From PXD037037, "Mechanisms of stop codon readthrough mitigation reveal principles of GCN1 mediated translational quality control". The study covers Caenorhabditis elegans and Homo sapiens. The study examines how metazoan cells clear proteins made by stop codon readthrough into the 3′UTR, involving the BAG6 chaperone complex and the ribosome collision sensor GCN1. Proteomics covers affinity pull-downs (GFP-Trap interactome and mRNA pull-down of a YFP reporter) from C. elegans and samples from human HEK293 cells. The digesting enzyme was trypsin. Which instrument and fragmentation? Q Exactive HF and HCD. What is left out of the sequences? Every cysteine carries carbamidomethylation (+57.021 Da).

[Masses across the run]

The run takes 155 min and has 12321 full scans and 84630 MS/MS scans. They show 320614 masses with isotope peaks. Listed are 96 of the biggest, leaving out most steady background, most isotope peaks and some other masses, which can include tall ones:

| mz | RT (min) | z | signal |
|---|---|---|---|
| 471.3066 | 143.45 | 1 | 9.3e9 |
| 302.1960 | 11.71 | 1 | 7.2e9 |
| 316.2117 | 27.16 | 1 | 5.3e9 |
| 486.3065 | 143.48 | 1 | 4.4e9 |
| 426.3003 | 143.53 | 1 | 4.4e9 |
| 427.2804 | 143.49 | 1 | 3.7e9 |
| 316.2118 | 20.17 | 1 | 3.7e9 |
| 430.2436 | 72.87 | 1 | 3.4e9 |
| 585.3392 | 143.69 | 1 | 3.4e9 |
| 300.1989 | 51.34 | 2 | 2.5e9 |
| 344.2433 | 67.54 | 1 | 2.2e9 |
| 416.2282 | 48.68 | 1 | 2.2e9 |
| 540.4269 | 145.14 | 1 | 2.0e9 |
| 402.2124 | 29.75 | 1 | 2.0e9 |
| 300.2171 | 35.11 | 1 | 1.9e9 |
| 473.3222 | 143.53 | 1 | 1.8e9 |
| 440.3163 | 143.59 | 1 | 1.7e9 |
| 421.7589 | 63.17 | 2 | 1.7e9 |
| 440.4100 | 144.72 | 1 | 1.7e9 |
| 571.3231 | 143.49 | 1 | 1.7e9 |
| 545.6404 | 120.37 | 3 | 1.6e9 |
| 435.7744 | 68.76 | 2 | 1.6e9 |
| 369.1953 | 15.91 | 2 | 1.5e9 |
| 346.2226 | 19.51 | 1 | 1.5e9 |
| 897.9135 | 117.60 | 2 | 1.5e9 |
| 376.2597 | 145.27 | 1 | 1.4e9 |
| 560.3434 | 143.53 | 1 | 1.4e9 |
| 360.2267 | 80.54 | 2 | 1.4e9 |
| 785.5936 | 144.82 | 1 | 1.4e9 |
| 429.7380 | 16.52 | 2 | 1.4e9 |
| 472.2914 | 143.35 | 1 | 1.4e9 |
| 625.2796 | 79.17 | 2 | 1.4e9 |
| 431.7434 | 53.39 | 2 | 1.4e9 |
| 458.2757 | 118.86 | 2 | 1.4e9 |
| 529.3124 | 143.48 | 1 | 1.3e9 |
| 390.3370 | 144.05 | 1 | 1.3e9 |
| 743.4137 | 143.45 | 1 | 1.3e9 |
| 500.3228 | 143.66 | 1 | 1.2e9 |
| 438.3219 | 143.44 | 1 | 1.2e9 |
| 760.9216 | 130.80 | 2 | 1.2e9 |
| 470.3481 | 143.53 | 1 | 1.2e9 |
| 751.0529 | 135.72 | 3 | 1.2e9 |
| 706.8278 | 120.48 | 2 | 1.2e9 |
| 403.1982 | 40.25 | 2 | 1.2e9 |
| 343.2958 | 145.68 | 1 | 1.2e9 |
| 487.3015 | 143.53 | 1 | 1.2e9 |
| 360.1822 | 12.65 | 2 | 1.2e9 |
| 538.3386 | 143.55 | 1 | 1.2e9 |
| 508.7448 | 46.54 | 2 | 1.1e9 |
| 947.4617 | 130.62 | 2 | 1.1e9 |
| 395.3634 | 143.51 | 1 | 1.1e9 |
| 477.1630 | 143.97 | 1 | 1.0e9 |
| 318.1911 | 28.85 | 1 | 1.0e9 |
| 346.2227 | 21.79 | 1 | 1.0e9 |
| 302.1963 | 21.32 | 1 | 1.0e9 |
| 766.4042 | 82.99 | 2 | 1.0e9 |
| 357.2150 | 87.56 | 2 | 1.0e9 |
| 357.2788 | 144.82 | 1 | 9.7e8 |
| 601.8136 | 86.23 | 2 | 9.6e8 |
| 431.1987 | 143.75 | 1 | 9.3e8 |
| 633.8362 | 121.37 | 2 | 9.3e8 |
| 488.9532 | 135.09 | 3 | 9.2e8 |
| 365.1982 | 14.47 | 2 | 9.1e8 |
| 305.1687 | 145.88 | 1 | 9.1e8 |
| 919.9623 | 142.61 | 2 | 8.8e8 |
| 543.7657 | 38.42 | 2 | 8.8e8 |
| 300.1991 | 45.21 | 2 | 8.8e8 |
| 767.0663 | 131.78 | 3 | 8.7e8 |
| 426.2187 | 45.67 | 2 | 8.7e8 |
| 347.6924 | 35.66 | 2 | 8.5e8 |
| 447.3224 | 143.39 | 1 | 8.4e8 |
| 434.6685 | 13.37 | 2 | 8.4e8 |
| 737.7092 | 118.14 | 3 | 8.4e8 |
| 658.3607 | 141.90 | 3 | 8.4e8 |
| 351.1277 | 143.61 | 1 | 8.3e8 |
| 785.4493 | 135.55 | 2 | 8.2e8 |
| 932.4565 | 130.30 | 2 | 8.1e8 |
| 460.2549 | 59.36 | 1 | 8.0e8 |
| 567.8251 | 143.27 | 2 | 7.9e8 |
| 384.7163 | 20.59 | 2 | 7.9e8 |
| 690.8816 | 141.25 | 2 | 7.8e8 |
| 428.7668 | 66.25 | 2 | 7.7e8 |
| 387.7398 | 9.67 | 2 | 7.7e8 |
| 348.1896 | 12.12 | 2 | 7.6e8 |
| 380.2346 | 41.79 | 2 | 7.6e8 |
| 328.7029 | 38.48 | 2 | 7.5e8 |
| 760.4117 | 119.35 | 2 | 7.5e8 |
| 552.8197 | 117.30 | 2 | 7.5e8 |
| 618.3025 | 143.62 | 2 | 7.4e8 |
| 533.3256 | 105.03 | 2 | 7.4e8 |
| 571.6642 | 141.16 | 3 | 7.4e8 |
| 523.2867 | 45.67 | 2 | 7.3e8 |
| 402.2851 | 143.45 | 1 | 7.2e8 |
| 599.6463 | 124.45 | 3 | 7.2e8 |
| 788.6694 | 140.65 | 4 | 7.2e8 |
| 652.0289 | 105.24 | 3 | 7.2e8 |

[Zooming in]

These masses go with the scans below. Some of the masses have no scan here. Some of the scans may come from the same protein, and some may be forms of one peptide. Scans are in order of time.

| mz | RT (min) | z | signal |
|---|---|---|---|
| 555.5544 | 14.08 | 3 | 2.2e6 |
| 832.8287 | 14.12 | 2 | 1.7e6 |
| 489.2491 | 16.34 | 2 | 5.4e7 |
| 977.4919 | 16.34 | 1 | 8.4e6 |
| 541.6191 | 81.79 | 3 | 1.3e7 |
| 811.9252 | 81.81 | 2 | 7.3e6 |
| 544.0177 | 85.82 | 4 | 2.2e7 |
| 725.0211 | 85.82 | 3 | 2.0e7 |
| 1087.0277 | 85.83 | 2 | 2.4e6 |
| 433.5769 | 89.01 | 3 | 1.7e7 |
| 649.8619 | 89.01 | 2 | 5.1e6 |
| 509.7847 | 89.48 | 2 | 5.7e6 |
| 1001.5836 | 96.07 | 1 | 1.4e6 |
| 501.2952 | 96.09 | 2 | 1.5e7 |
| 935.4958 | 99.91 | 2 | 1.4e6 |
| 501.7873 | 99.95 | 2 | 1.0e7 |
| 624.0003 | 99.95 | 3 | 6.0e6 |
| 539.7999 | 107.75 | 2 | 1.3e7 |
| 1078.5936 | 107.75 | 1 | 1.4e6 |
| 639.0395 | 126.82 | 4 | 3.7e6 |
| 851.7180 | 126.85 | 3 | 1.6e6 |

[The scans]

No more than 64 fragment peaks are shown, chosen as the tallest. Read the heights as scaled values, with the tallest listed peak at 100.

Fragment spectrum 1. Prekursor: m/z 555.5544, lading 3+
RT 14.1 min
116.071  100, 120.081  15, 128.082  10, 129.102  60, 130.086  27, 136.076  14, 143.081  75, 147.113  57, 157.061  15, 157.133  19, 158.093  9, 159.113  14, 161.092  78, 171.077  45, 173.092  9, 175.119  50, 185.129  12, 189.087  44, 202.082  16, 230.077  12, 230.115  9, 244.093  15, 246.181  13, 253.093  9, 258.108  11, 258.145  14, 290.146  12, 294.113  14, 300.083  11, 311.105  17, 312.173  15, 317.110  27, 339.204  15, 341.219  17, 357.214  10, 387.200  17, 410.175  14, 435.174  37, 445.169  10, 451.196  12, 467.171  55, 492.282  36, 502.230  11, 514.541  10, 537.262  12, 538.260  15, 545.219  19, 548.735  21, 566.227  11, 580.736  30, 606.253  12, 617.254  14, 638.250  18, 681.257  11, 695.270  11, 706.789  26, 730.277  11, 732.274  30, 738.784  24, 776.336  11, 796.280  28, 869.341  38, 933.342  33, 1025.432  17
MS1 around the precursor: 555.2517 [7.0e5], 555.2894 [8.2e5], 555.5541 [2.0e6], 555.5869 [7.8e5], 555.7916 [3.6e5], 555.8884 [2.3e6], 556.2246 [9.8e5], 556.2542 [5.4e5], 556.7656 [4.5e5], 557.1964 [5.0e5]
Sequences that fit:
#1 STSNDAGVHDDDM[Oxidation]ER, 0.99
From: p-GlycoProtein related (pgp-6, Q22656)
Identified fragments: a2 at 161.092 | y7^2 at 467.171 | y1 at 175.119 | b2-18 at 171.077 | b2 at 189.087 | y7-64 at 869.341 | y7-64^2 at 435.174 | y7 at 933.342 | y10^2 at 580.736 | y6 at 796.280 | internal-SND at 317.110 | y13-64^2 at 706.789 | y13^2 at 738.784 | y10-64^2 at 548.735 | y9^2 at 545.219 | y11^2 at 638.250 | y3-64 at 387.200 | y9-64 at 1025.432 | internal-DAG at 244.093 | y5-64 at 617.254 | y11-64^2 at 606.253 | y3 at 451.196 | y13-17^2 at 730.277 | y5 at 681.257 | y4-64 at 502.230 | b3-18 at 258.108 | y4 at 566.227 | y12^2 at 695.270 | y1-17 at 158.093

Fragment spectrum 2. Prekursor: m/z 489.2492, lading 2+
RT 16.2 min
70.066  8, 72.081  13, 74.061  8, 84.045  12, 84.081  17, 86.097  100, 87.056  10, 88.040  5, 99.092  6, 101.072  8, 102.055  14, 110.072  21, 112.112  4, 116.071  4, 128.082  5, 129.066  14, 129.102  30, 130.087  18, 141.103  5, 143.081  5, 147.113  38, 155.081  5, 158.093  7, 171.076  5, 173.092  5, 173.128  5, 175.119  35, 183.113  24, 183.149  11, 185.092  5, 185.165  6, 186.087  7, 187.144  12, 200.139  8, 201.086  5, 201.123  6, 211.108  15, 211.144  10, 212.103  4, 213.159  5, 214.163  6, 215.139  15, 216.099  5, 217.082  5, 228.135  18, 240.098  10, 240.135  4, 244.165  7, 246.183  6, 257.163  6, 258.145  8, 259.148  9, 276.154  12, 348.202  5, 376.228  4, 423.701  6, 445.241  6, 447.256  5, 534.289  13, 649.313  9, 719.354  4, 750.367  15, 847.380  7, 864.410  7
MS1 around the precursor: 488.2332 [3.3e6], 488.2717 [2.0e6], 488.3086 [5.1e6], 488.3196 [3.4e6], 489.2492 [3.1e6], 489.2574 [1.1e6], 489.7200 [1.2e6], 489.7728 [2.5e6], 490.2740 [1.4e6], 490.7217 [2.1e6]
Sequences that fit:
#1 LNTDSSNVK, 0.99
From: p-GlycoProtein related (pgp-6, Q22656)
Identified fragments: imm(L/I) at 86.097 | y1 at 147.113 | y1-18 at 129.102 | y1-17 at 130.087 | b2 at 228.135 | imm(K-17) at 84.081 | b2-17 at 211.108 | y7 at 750.367 | y5 at 534.289 | imm(V) at 72.081 | imm(N) at 87.056 | y6 at 649.313 | imm(T) at 74.061 | a2 at 200.139 | y8-17 at 847.380 | y8 at 864.410 | y8-18^2 at 423.701 | y2 at 246.183 | y4 at 447.256 | imm(D) at 88.040

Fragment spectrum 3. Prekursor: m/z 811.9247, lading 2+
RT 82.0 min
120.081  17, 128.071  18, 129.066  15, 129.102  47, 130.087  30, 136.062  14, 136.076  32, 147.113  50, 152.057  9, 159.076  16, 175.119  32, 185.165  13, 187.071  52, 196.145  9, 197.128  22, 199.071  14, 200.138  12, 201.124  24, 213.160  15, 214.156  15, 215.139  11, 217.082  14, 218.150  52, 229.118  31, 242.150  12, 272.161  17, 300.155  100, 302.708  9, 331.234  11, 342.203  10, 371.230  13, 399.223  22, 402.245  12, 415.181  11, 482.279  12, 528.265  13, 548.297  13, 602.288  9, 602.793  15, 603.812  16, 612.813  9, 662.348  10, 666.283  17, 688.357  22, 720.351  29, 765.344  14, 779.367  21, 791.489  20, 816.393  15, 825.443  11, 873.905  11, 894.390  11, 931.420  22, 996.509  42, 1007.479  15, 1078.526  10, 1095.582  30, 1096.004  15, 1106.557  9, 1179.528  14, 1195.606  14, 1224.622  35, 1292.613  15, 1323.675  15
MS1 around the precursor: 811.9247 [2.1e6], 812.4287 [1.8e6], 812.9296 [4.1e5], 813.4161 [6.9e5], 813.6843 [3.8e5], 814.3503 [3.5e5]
Sequences that fit:
#1 GEIVEVGNHDELIAK, 0.99
From: p-GlycoProtein related (pgp-6, Q22656)
Identified fragments: b3 at 300.155 | y2 at 218.150 | b2 at 187.071 | y1 at 147.113 | y1-18 at 129.102 | y9 at 996.509 | y11 at 1224.622 | internal-VE at 229.118 | y1-17 at 130.087 | y10 at 1095.582 | y2-17 at 201.124 | b4 at 399.223 | a3 at 272.161 | a2 at 159.076 | y11-18^2 at 603.812 | internal-IV at 213.160 | b12 at 1292.613 | b11 at 1179.528 | internal-IV-28 at 185.165 | b5 at 528.265 | y10^2 at 548.297 | a4 at 371.230 | y2-18 at 200.138 | y3 at 331.234 | y7 at 825.443 | y12^2 at 662.348 | internal-EIV at 342.203 | y11^2 at 612.813

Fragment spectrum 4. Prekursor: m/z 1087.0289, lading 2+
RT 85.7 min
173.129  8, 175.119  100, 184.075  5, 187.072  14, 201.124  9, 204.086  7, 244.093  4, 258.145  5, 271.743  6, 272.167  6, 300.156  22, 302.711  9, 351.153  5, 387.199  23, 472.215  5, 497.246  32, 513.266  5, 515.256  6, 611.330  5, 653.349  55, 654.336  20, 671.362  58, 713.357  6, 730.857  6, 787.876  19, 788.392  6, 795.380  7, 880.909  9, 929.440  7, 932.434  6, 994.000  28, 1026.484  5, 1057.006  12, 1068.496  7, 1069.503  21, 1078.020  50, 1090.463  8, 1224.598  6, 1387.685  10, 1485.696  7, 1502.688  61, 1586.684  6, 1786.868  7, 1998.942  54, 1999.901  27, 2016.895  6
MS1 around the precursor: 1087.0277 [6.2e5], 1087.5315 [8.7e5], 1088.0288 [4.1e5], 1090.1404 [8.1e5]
Sequences that fit:
#1 GEIIGENVQFHYDQRPDR, 0.99
From: p-GlycoProtein related (pgp-6, Q22656)
Identified fragments: y1 at 175.119 | b13 at 1502.688 | y5 at 671.362 | y5-18 at 653.349 | b17 at 1998.942 | precursor-18^2 at 1078.020 | internal-DQRP at 497.246 | y16^2 at 994.000 | y3 at 387.199 | b3 at 300.156 | y5-17 at 654.336 | y12^2 at 787.876 | b2 at 187.072 | b12 at 1387.685 | y14^2 at 880.909 | y8-18 at 1068.496 | b15 at 1786.868 | b8-17 at 795.380 | b11 at 1224.598 | y11^2 at 730.857 | b7 at 713.357 | y7-17 at 932.434 | internal-EN at 244.093

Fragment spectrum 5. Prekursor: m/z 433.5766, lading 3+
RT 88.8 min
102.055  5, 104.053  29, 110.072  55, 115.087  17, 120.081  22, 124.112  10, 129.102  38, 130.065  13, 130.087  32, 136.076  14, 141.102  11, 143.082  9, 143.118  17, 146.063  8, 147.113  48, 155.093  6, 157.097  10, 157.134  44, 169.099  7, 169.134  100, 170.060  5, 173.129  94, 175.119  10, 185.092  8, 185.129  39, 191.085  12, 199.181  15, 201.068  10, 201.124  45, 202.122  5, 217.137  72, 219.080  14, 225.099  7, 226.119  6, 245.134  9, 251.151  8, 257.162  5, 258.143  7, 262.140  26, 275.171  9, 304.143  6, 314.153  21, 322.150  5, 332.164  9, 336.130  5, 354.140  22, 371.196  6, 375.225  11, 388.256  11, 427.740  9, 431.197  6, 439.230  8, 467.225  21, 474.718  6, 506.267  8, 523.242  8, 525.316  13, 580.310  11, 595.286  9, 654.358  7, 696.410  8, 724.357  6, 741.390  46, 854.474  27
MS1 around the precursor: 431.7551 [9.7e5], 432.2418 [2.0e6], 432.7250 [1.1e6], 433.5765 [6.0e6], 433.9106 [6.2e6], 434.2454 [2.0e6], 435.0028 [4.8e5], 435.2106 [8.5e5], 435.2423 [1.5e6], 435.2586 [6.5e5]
Sequences that fit:
#1 IMSLISEHLQK, 0.99
From: p-GlycoProtein related (pgp-6, Q22656)
Identified fragments: a2 at 217.137 | imm(H) at 110.072 | y1 at 147.113 | y6 at 741.390 | y1-18 at 129.102 | y1-17 at 130.087 | imm(M) at 104.053 | y7 at 854.474 | internal-SEH at 354.140 | b3-18 at 314.153 | internal-ISEH at 467.225 | y4 at 525.316 | y3 at 388.256 | y7^2 at 427.740 | y2 at 275.171 | b2 at 245.134 | b3 at 332.164 | y2-17 at 258.143 | y5 at 654.358 | y6^2 at 371.196 | y6-17 at 724.357 | imm(E) at 102.055 | internal-SEH-18 at 336.130 | y2-18 at 257.162

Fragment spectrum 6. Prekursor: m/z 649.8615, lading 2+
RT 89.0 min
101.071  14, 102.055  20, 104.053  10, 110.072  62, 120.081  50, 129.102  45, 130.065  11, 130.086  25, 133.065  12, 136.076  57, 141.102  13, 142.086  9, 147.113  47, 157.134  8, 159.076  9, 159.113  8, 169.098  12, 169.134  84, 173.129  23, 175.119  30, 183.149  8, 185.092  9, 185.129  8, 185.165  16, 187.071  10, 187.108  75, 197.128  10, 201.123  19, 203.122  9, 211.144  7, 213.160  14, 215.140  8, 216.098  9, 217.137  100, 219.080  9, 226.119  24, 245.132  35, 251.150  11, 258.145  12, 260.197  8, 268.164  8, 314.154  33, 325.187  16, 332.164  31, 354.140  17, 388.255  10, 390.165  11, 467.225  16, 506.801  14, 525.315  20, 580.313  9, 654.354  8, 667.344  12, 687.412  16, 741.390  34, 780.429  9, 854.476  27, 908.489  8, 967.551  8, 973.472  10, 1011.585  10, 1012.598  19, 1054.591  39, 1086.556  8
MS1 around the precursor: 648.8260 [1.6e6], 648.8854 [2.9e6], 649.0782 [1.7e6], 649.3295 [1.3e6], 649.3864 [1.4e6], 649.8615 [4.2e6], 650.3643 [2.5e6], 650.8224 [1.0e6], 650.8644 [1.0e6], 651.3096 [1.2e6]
Same neutral mass as scan 5, at another charge and at about the same time. Recurring here: scan 5's b2, b3, y1, y3, y4, y5, y6 and y7.
Sequences that fit:
#1 IMSLISEHLQK, 0.99
From: p-GlycoProtein related (pgp-6, Q22656)
Identified fragments: a2 at 217.137 | imm(H) at 110.072 | y1 at 147.113 | y1-18 at 129.102 | y9 at 1054.591 | b2 at 245.132 | y6 at 741.390 | b3-18 at 314.154 | b3 at 332.164 | y7 at 854.476 | y1-17 at 130.086 | y4 at 525.315 | imm(E) at 102.055 | internal-SEH at 354.140 | internal-ISEH at 467.225 | imm(Q) at 101.071 | y2-17 at 258.145 | imm(M) at 104.053 | y3 at 388.255 | y8 at 967.551 | y5 at 654.354

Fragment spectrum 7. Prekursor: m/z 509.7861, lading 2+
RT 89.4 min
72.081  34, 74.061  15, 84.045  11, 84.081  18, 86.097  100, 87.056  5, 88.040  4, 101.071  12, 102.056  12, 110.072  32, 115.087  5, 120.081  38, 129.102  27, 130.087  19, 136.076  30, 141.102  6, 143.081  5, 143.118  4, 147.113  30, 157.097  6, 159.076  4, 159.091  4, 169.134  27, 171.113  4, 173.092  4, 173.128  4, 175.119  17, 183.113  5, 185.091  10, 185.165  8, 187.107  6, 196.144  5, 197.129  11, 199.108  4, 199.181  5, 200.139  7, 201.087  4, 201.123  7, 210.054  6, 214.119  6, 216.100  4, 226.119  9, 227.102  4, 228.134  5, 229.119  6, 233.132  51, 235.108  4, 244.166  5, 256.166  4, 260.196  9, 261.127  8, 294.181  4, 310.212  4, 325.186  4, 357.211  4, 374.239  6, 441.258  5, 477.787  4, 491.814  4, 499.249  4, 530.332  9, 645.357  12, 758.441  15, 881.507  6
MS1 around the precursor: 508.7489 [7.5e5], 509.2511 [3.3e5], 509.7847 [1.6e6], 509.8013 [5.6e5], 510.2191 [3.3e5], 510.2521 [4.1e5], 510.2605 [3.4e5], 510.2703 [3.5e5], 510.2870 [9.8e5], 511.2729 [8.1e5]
Sequences that fit:
#1 M[Oxidation]ILN[Deamidated]GVNLK, 0.99
From: p-GlycoProtein related (pgp-6, Q22656)
Identified fragments: imm(L/I) at 86.097 | a2 at 233.132 | imm(V) at 72.081 | y1 at 147.113 | y1-18 at 129.102 | y1-17 at 130.087 | imm(K-17) at 84.081 | y7 at 758.441 | y6 at 645.357 | b2-64 at 197.129 | y2 at 260.196 | y5 at 530.332 | b2 at 261.127 | y3 at 374.239 | imm(N) at 87.056 | y3-17 at 357.211 | precursor-64^2 at 477.787 | b3-64 at 310.212

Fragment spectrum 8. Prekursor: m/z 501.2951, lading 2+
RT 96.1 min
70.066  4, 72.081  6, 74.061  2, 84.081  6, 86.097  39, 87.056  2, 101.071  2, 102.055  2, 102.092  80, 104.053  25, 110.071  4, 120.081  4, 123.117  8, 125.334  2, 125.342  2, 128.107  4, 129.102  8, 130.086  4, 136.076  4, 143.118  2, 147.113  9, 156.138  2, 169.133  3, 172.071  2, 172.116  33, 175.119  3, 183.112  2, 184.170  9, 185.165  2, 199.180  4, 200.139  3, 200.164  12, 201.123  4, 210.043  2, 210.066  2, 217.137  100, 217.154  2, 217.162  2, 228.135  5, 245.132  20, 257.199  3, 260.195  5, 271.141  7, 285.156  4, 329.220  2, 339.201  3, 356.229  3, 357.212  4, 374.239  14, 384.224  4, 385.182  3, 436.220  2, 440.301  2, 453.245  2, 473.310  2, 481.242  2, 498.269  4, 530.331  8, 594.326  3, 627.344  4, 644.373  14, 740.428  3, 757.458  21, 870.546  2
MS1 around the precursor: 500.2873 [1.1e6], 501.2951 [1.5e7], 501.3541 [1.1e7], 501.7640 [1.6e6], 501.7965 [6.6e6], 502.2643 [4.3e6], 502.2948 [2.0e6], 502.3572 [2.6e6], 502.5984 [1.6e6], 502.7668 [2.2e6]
Relative to scan 7, the neutral mass is about 16.98 Da lighter. Shared peaks include scan 7's y1, y2, y3 and y5.
Sequences that fit:
#1 MILNGVNLK, 0.99
From: p-GlycoProtein related (pgp-6, Q22656)
Identified fragments: a2 at 217.137 | imm(L/I) at 86.097 | imm(M) at 104.053 | y7 at 757.458 | b2 at 245.132 | y6 at 644.373 | y3 at 374.239 | y1 at 147.113 | y1-18 at 129.102 | y5 at 530.331 | internal-NGV at 271.141 | imm(V) at 72.081 | imm(K-17) at 84.081 | internal-LN at 228.135 | y2 at 260.195 | internal-LNG at 285.156 | y1-17 at 130.086 | y3-17 at 357.212 | y6-17 at 627.344 | internal-LNGV at 384.224 | y3-18 at 356.229 | y7-17 at 740.428 | internal-LN-28 at 200.139 | internal-NGVN at 385.182 | y4 at 473.310 | y8 at 870.546 | internal-NG at 172.071 | imm(N) at 87.056

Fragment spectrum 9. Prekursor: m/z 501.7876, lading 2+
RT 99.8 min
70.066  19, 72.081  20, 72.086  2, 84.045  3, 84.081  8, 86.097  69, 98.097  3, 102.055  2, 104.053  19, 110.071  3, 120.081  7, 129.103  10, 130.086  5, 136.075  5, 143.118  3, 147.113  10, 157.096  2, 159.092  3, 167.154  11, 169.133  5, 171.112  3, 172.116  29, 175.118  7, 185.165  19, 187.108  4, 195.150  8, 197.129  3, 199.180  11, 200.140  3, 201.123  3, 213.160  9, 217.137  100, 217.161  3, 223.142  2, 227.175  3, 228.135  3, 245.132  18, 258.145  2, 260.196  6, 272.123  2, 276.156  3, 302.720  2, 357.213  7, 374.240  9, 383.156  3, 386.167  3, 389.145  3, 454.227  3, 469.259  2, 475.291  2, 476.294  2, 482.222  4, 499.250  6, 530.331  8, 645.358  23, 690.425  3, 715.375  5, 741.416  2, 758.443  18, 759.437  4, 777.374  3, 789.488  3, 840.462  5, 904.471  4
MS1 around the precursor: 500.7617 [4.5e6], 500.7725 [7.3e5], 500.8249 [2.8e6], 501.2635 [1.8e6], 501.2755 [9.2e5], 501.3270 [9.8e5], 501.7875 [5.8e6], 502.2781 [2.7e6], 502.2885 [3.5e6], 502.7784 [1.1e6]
Relative to scan 8, the neutral mass is about 0.99 Da heavier. Shared peaks include that scan's b2, y1, y2, y3 and y5. Shifted by that mass: scan 8's y6 to 645.358, y7 to 758.443.
Sequences that fit:
#1 MILN[Deamidated]GVNLK, 0.99
From: p-GlycoProtein related (pgp-6, Q22656)
Identified fragments: a2 at 217.137 | imm(L/I) at 86.097 | y6 at 645.358 | imm(V) at 72.081 | imm(M) at 104.053 | b2 at 245.132 | y7 at 758.443 | internal-IL-28 at 199.180 | y1-18 at 129.103 | y1 at 147.113 | y3 at 374.240 | y5 at 530.331 | imm(K-17) at 84.081 | y3-17 at 357.213 | y2 at 260.196 | y1-17 at 130.086 | internal-N[Deamidated]GVN at 386.167 | internal-NL at 228.135 | internal-NL-28 at 200.140 | internal-IL at 227.175 | internal-GV at 157.096 | y7-17 at 741.416 | internal-N[Deamidated]GV at 272.123

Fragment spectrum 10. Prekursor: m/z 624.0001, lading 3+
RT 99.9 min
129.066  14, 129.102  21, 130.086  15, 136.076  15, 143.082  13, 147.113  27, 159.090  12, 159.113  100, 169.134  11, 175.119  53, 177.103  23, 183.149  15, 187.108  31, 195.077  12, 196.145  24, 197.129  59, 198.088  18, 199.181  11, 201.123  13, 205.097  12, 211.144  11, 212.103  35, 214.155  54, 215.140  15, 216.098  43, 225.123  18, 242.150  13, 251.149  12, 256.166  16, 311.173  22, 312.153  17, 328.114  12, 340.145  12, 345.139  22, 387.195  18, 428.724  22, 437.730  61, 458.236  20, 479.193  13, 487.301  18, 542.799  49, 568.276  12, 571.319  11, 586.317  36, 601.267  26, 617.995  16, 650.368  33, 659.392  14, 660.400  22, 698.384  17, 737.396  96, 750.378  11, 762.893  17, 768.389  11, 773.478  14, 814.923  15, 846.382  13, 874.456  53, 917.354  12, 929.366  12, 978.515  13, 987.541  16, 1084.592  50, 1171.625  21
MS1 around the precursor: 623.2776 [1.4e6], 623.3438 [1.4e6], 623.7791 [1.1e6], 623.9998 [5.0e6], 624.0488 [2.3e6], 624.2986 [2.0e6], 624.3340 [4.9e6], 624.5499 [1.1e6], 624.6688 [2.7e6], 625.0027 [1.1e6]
Sequences that fit:
#1 QLSQELSPLHSYAIQR, 0.99
From: p-GlycoProtein related (pgp-6, Q22656)
Identified fragments: y6 at 737.396 | y7^2 at 437.730 | a2 at 214.155 | y7 at 874.456 | y1 at 175.119 | y9 at 1084.592 | y9^2 at 542.799 | internal-SQ at 216.098 | y10^2 at 586.317 | y5 at 650.368 | y7-18^2 at 428.724 | b3-18 at 311.173 | internal-SQE at 345.139 | y10 at 1171.625 | b2-17 at 225.123 | y4 at 487.301 | internal-SQ-18 at 198.088 | y13-17^2 at 762.893 | b3-17 at 312.153 | precursor-18^3 at 617.995 | y8 at 987.541 | imm(Y) at 136.076 | y14^2 at 814.923 | internal-PL-28 at 183.149 | internal-LS at 201.123 | b2 at 242.150 | b5-18 at 568.276 | internal-LH at 251.149 | internal-PL at 211.144 | b7-18 at 768.389

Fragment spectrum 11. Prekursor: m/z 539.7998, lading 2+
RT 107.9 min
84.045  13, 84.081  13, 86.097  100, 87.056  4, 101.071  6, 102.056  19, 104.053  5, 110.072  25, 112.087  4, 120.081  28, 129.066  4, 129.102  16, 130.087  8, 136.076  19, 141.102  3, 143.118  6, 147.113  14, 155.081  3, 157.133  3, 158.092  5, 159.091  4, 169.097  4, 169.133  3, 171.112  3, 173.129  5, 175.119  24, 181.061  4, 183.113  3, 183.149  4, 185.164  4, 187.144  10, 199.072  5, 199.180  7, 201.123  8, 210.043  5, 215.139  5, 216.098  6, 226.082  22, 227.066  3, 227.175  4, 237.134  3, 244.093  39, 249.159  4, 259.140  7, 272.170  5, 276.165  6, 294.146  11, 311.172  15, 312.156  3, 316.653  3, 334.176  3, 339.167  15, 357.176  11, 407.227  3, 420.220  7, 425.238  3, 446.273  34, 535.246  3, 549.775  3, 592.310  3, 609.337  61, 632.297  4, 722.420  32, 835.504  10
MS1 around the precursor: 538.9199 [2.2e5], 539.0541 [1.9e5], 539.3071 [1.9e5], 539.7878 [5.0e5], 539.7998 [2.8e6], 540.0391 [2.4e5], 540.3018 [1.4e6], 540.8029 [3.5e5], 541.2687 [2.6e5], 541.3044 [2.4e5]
Sequences that fit:
#1 ENLLYGLTR, 0.99
From: p-GlycoProtein related (pgp-6, Q22656)
Identified fragments: imm(L/I) at 86.097 | y5 at 609.337 | b2 at 244.093 | y4 at 446.273 | y6 at 722.420 | y1 at 175.119 | b2-18 at 226.082 | a1 at 102.056 | imm(Y) at 136.076 | b3-18 at 339.167 | imm(E-18) at 84.045 | b3 at 357.176 | y7 at 835.504 | internal-LT-28 at 187.144 | internal-LL-28 at 199.180 | y2-17 at 259.140 | y2 at 276.165 | internal-GL-28 at 143.118 | a2 at 216.098 | internal-LT at 215.139 | y1-17 at 158.092 | imm(R-17) at 112.087 | internal-LL at 227.175 | imm(N) at 87.056 | internal-GL at 171.112 | b2-17 at 227.066 | y5-17 at 592.310 | internal-LYG at 334.176

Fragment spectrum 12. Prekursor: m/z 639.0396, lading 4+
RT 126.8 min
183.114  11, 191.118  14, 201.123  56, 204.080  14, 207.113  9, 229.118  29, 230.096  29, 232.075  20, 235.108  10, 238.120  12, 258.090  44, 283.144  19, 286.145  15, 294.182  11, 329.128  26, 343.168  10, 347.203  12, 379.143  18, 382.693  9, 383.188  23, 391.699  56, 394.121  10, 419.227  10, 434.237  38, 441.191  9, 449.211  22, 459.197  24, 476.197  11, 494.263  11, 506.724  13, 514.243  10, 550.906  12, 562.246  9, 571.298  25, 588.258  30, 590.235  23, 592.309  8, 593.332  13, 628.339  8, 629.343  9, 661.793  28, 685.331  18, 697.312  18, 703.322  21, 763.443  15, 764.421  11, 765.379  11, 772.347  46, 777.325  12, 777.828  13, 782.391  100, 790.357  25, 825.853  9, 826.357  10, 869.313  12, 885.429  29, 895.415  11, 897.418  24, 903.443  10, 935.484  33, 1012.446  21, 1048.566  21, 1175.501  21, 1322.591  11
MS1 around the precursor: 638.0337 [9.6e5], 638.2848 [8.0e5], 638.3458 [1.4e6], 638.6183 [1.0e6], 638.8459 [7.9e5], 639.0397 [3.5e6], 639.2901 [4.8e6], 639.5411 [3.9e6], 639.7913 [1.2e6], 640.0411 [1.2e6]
Sequences that fit:
#1 SFSHMLSLPCAFYDDPNHSATR, 0.99
From: p-GlycoProtein related (pgp-6, Q22656)
Identified fragments: y7 at 782.391 | internal-LS at 201.123 | y7^2 at 391.699 | b7-18 at 772.347 | internal-PC at 258.090 | y4 at 434.237 | y10^2 at 588.258 | b8-18 at 885.429 | y6^3 at 229.118 | internal-PC-28 at 230.096 | y11^2 at 661.793 | internal-PCA at 329.128 | y5 at 571.298 | b7 at 790.357 | y8 at 897.418 | b4 at 459.197 | b5 at 590.235 | y7-17^2 at 383.188 | y8^2 at 449.211 | b6 at 703.322 | y9 at 1012.446 | y10 at 1175.501 | internal-CA at 232.075 | y12^2 at 697.312 | y6 at 685.331 | internal-CAF at 379.143 | y5^2 at 286.145 | internal-CA-28 at 204.080 | y9^2 at 506.724 | y13^2 isotope at 777.828 | y14^3 at 550.906 | y13^2 at 777.325 | y3 at 347.203 | internal-LS-18 at 183.114 | internal-PCAF at 476.197 | y11 at 1322.591 | y14^2 isotope at 826.357 | b8 at 903.443 | b2 at 235.108 | y6^2 at 343.168 | y14^2 at 825.853 | a2 at 207.113 | b4-18 at 441.191 | a5 at 562.246 | y7-18^2 at 382.693

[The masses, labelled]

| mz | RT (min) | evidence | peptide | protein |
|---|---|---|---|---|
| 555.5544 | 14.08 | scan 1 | STSNDAGVHDDDM[Oxidation]ER | pgp-6 |
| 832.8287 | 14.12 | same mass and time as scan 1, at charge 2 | STSNDAGVHDDDM[Oxidation]ER | pgp-6 |
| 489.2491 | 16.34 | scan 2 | LNTDSSNVK | pgp-6 |
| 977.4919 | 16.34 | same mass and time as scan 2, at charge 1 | LNTDSSNVK | pgp-6 |
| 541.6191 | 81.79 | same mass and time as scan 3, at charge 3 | GEIVEVGNHDELIAK | pgp-6 |
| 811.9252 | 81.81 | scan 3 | GEIVEVGNHDELIAK | pgp-6 |
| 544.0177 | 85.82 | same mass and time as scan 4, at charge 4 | GEIIGENVQFHYDQRPDR | pgp-6 |
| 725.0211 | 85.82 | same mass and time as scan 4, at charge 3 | GEIIGENVQFHYDQRPDR | pgp-6 |
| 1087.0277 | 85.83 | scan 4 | GEIIGENVQFHYDQRPDR | pgp-6 |
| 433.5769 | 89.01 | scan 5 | IMSLISEHLQK | pgp-6 |
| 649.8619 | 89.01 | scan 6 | IMSLISEHLQK | pgp-6 |
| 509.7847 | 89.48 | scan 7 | M[Oxidation]ILN[Deamidated]GVNLK | pgp-6 |
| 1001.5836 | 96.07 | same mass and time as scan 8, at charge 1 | MILNGVNLK | pgp-6 |
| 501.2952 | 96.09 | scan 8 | MILNGVNLK | pgp-6 |
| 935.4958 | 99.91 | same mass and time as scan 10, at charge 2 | QLSQELSPLHSYAIQR | pgp-6 |
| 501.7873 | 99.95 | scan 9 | MILN[Deamidated]GVNLK | pgp-6 |
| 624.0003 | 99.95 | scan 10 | QLSQELSPLHSYAIQR | pgp-6 |
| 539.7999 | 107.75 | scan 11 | ENLLYGLTR | pgp-6 |
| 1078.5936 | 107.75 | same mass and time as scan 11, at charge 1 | ENLLYGLTR | pgp-6 |
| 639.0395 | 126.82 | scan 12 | SFSHMLSLPCAFYDDPNHSATR | pgp-6 |
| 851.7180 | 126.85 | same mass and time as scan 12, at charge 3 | SFSHMLSLPCAFYDDPNHSATR | pgp-6 |

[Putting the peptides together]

- Scans 1, 2, 3, 4, 5, 6, 7, 8, 9, 10, 11 and 12: 9 peptides of p-GlycoProtein related (pgp-6, Q22656). These scans cover residues 593-607, 636-666, 774-795, 800-808, 898-908, 1014-1040 and 1110-1118 of its 1263 residues.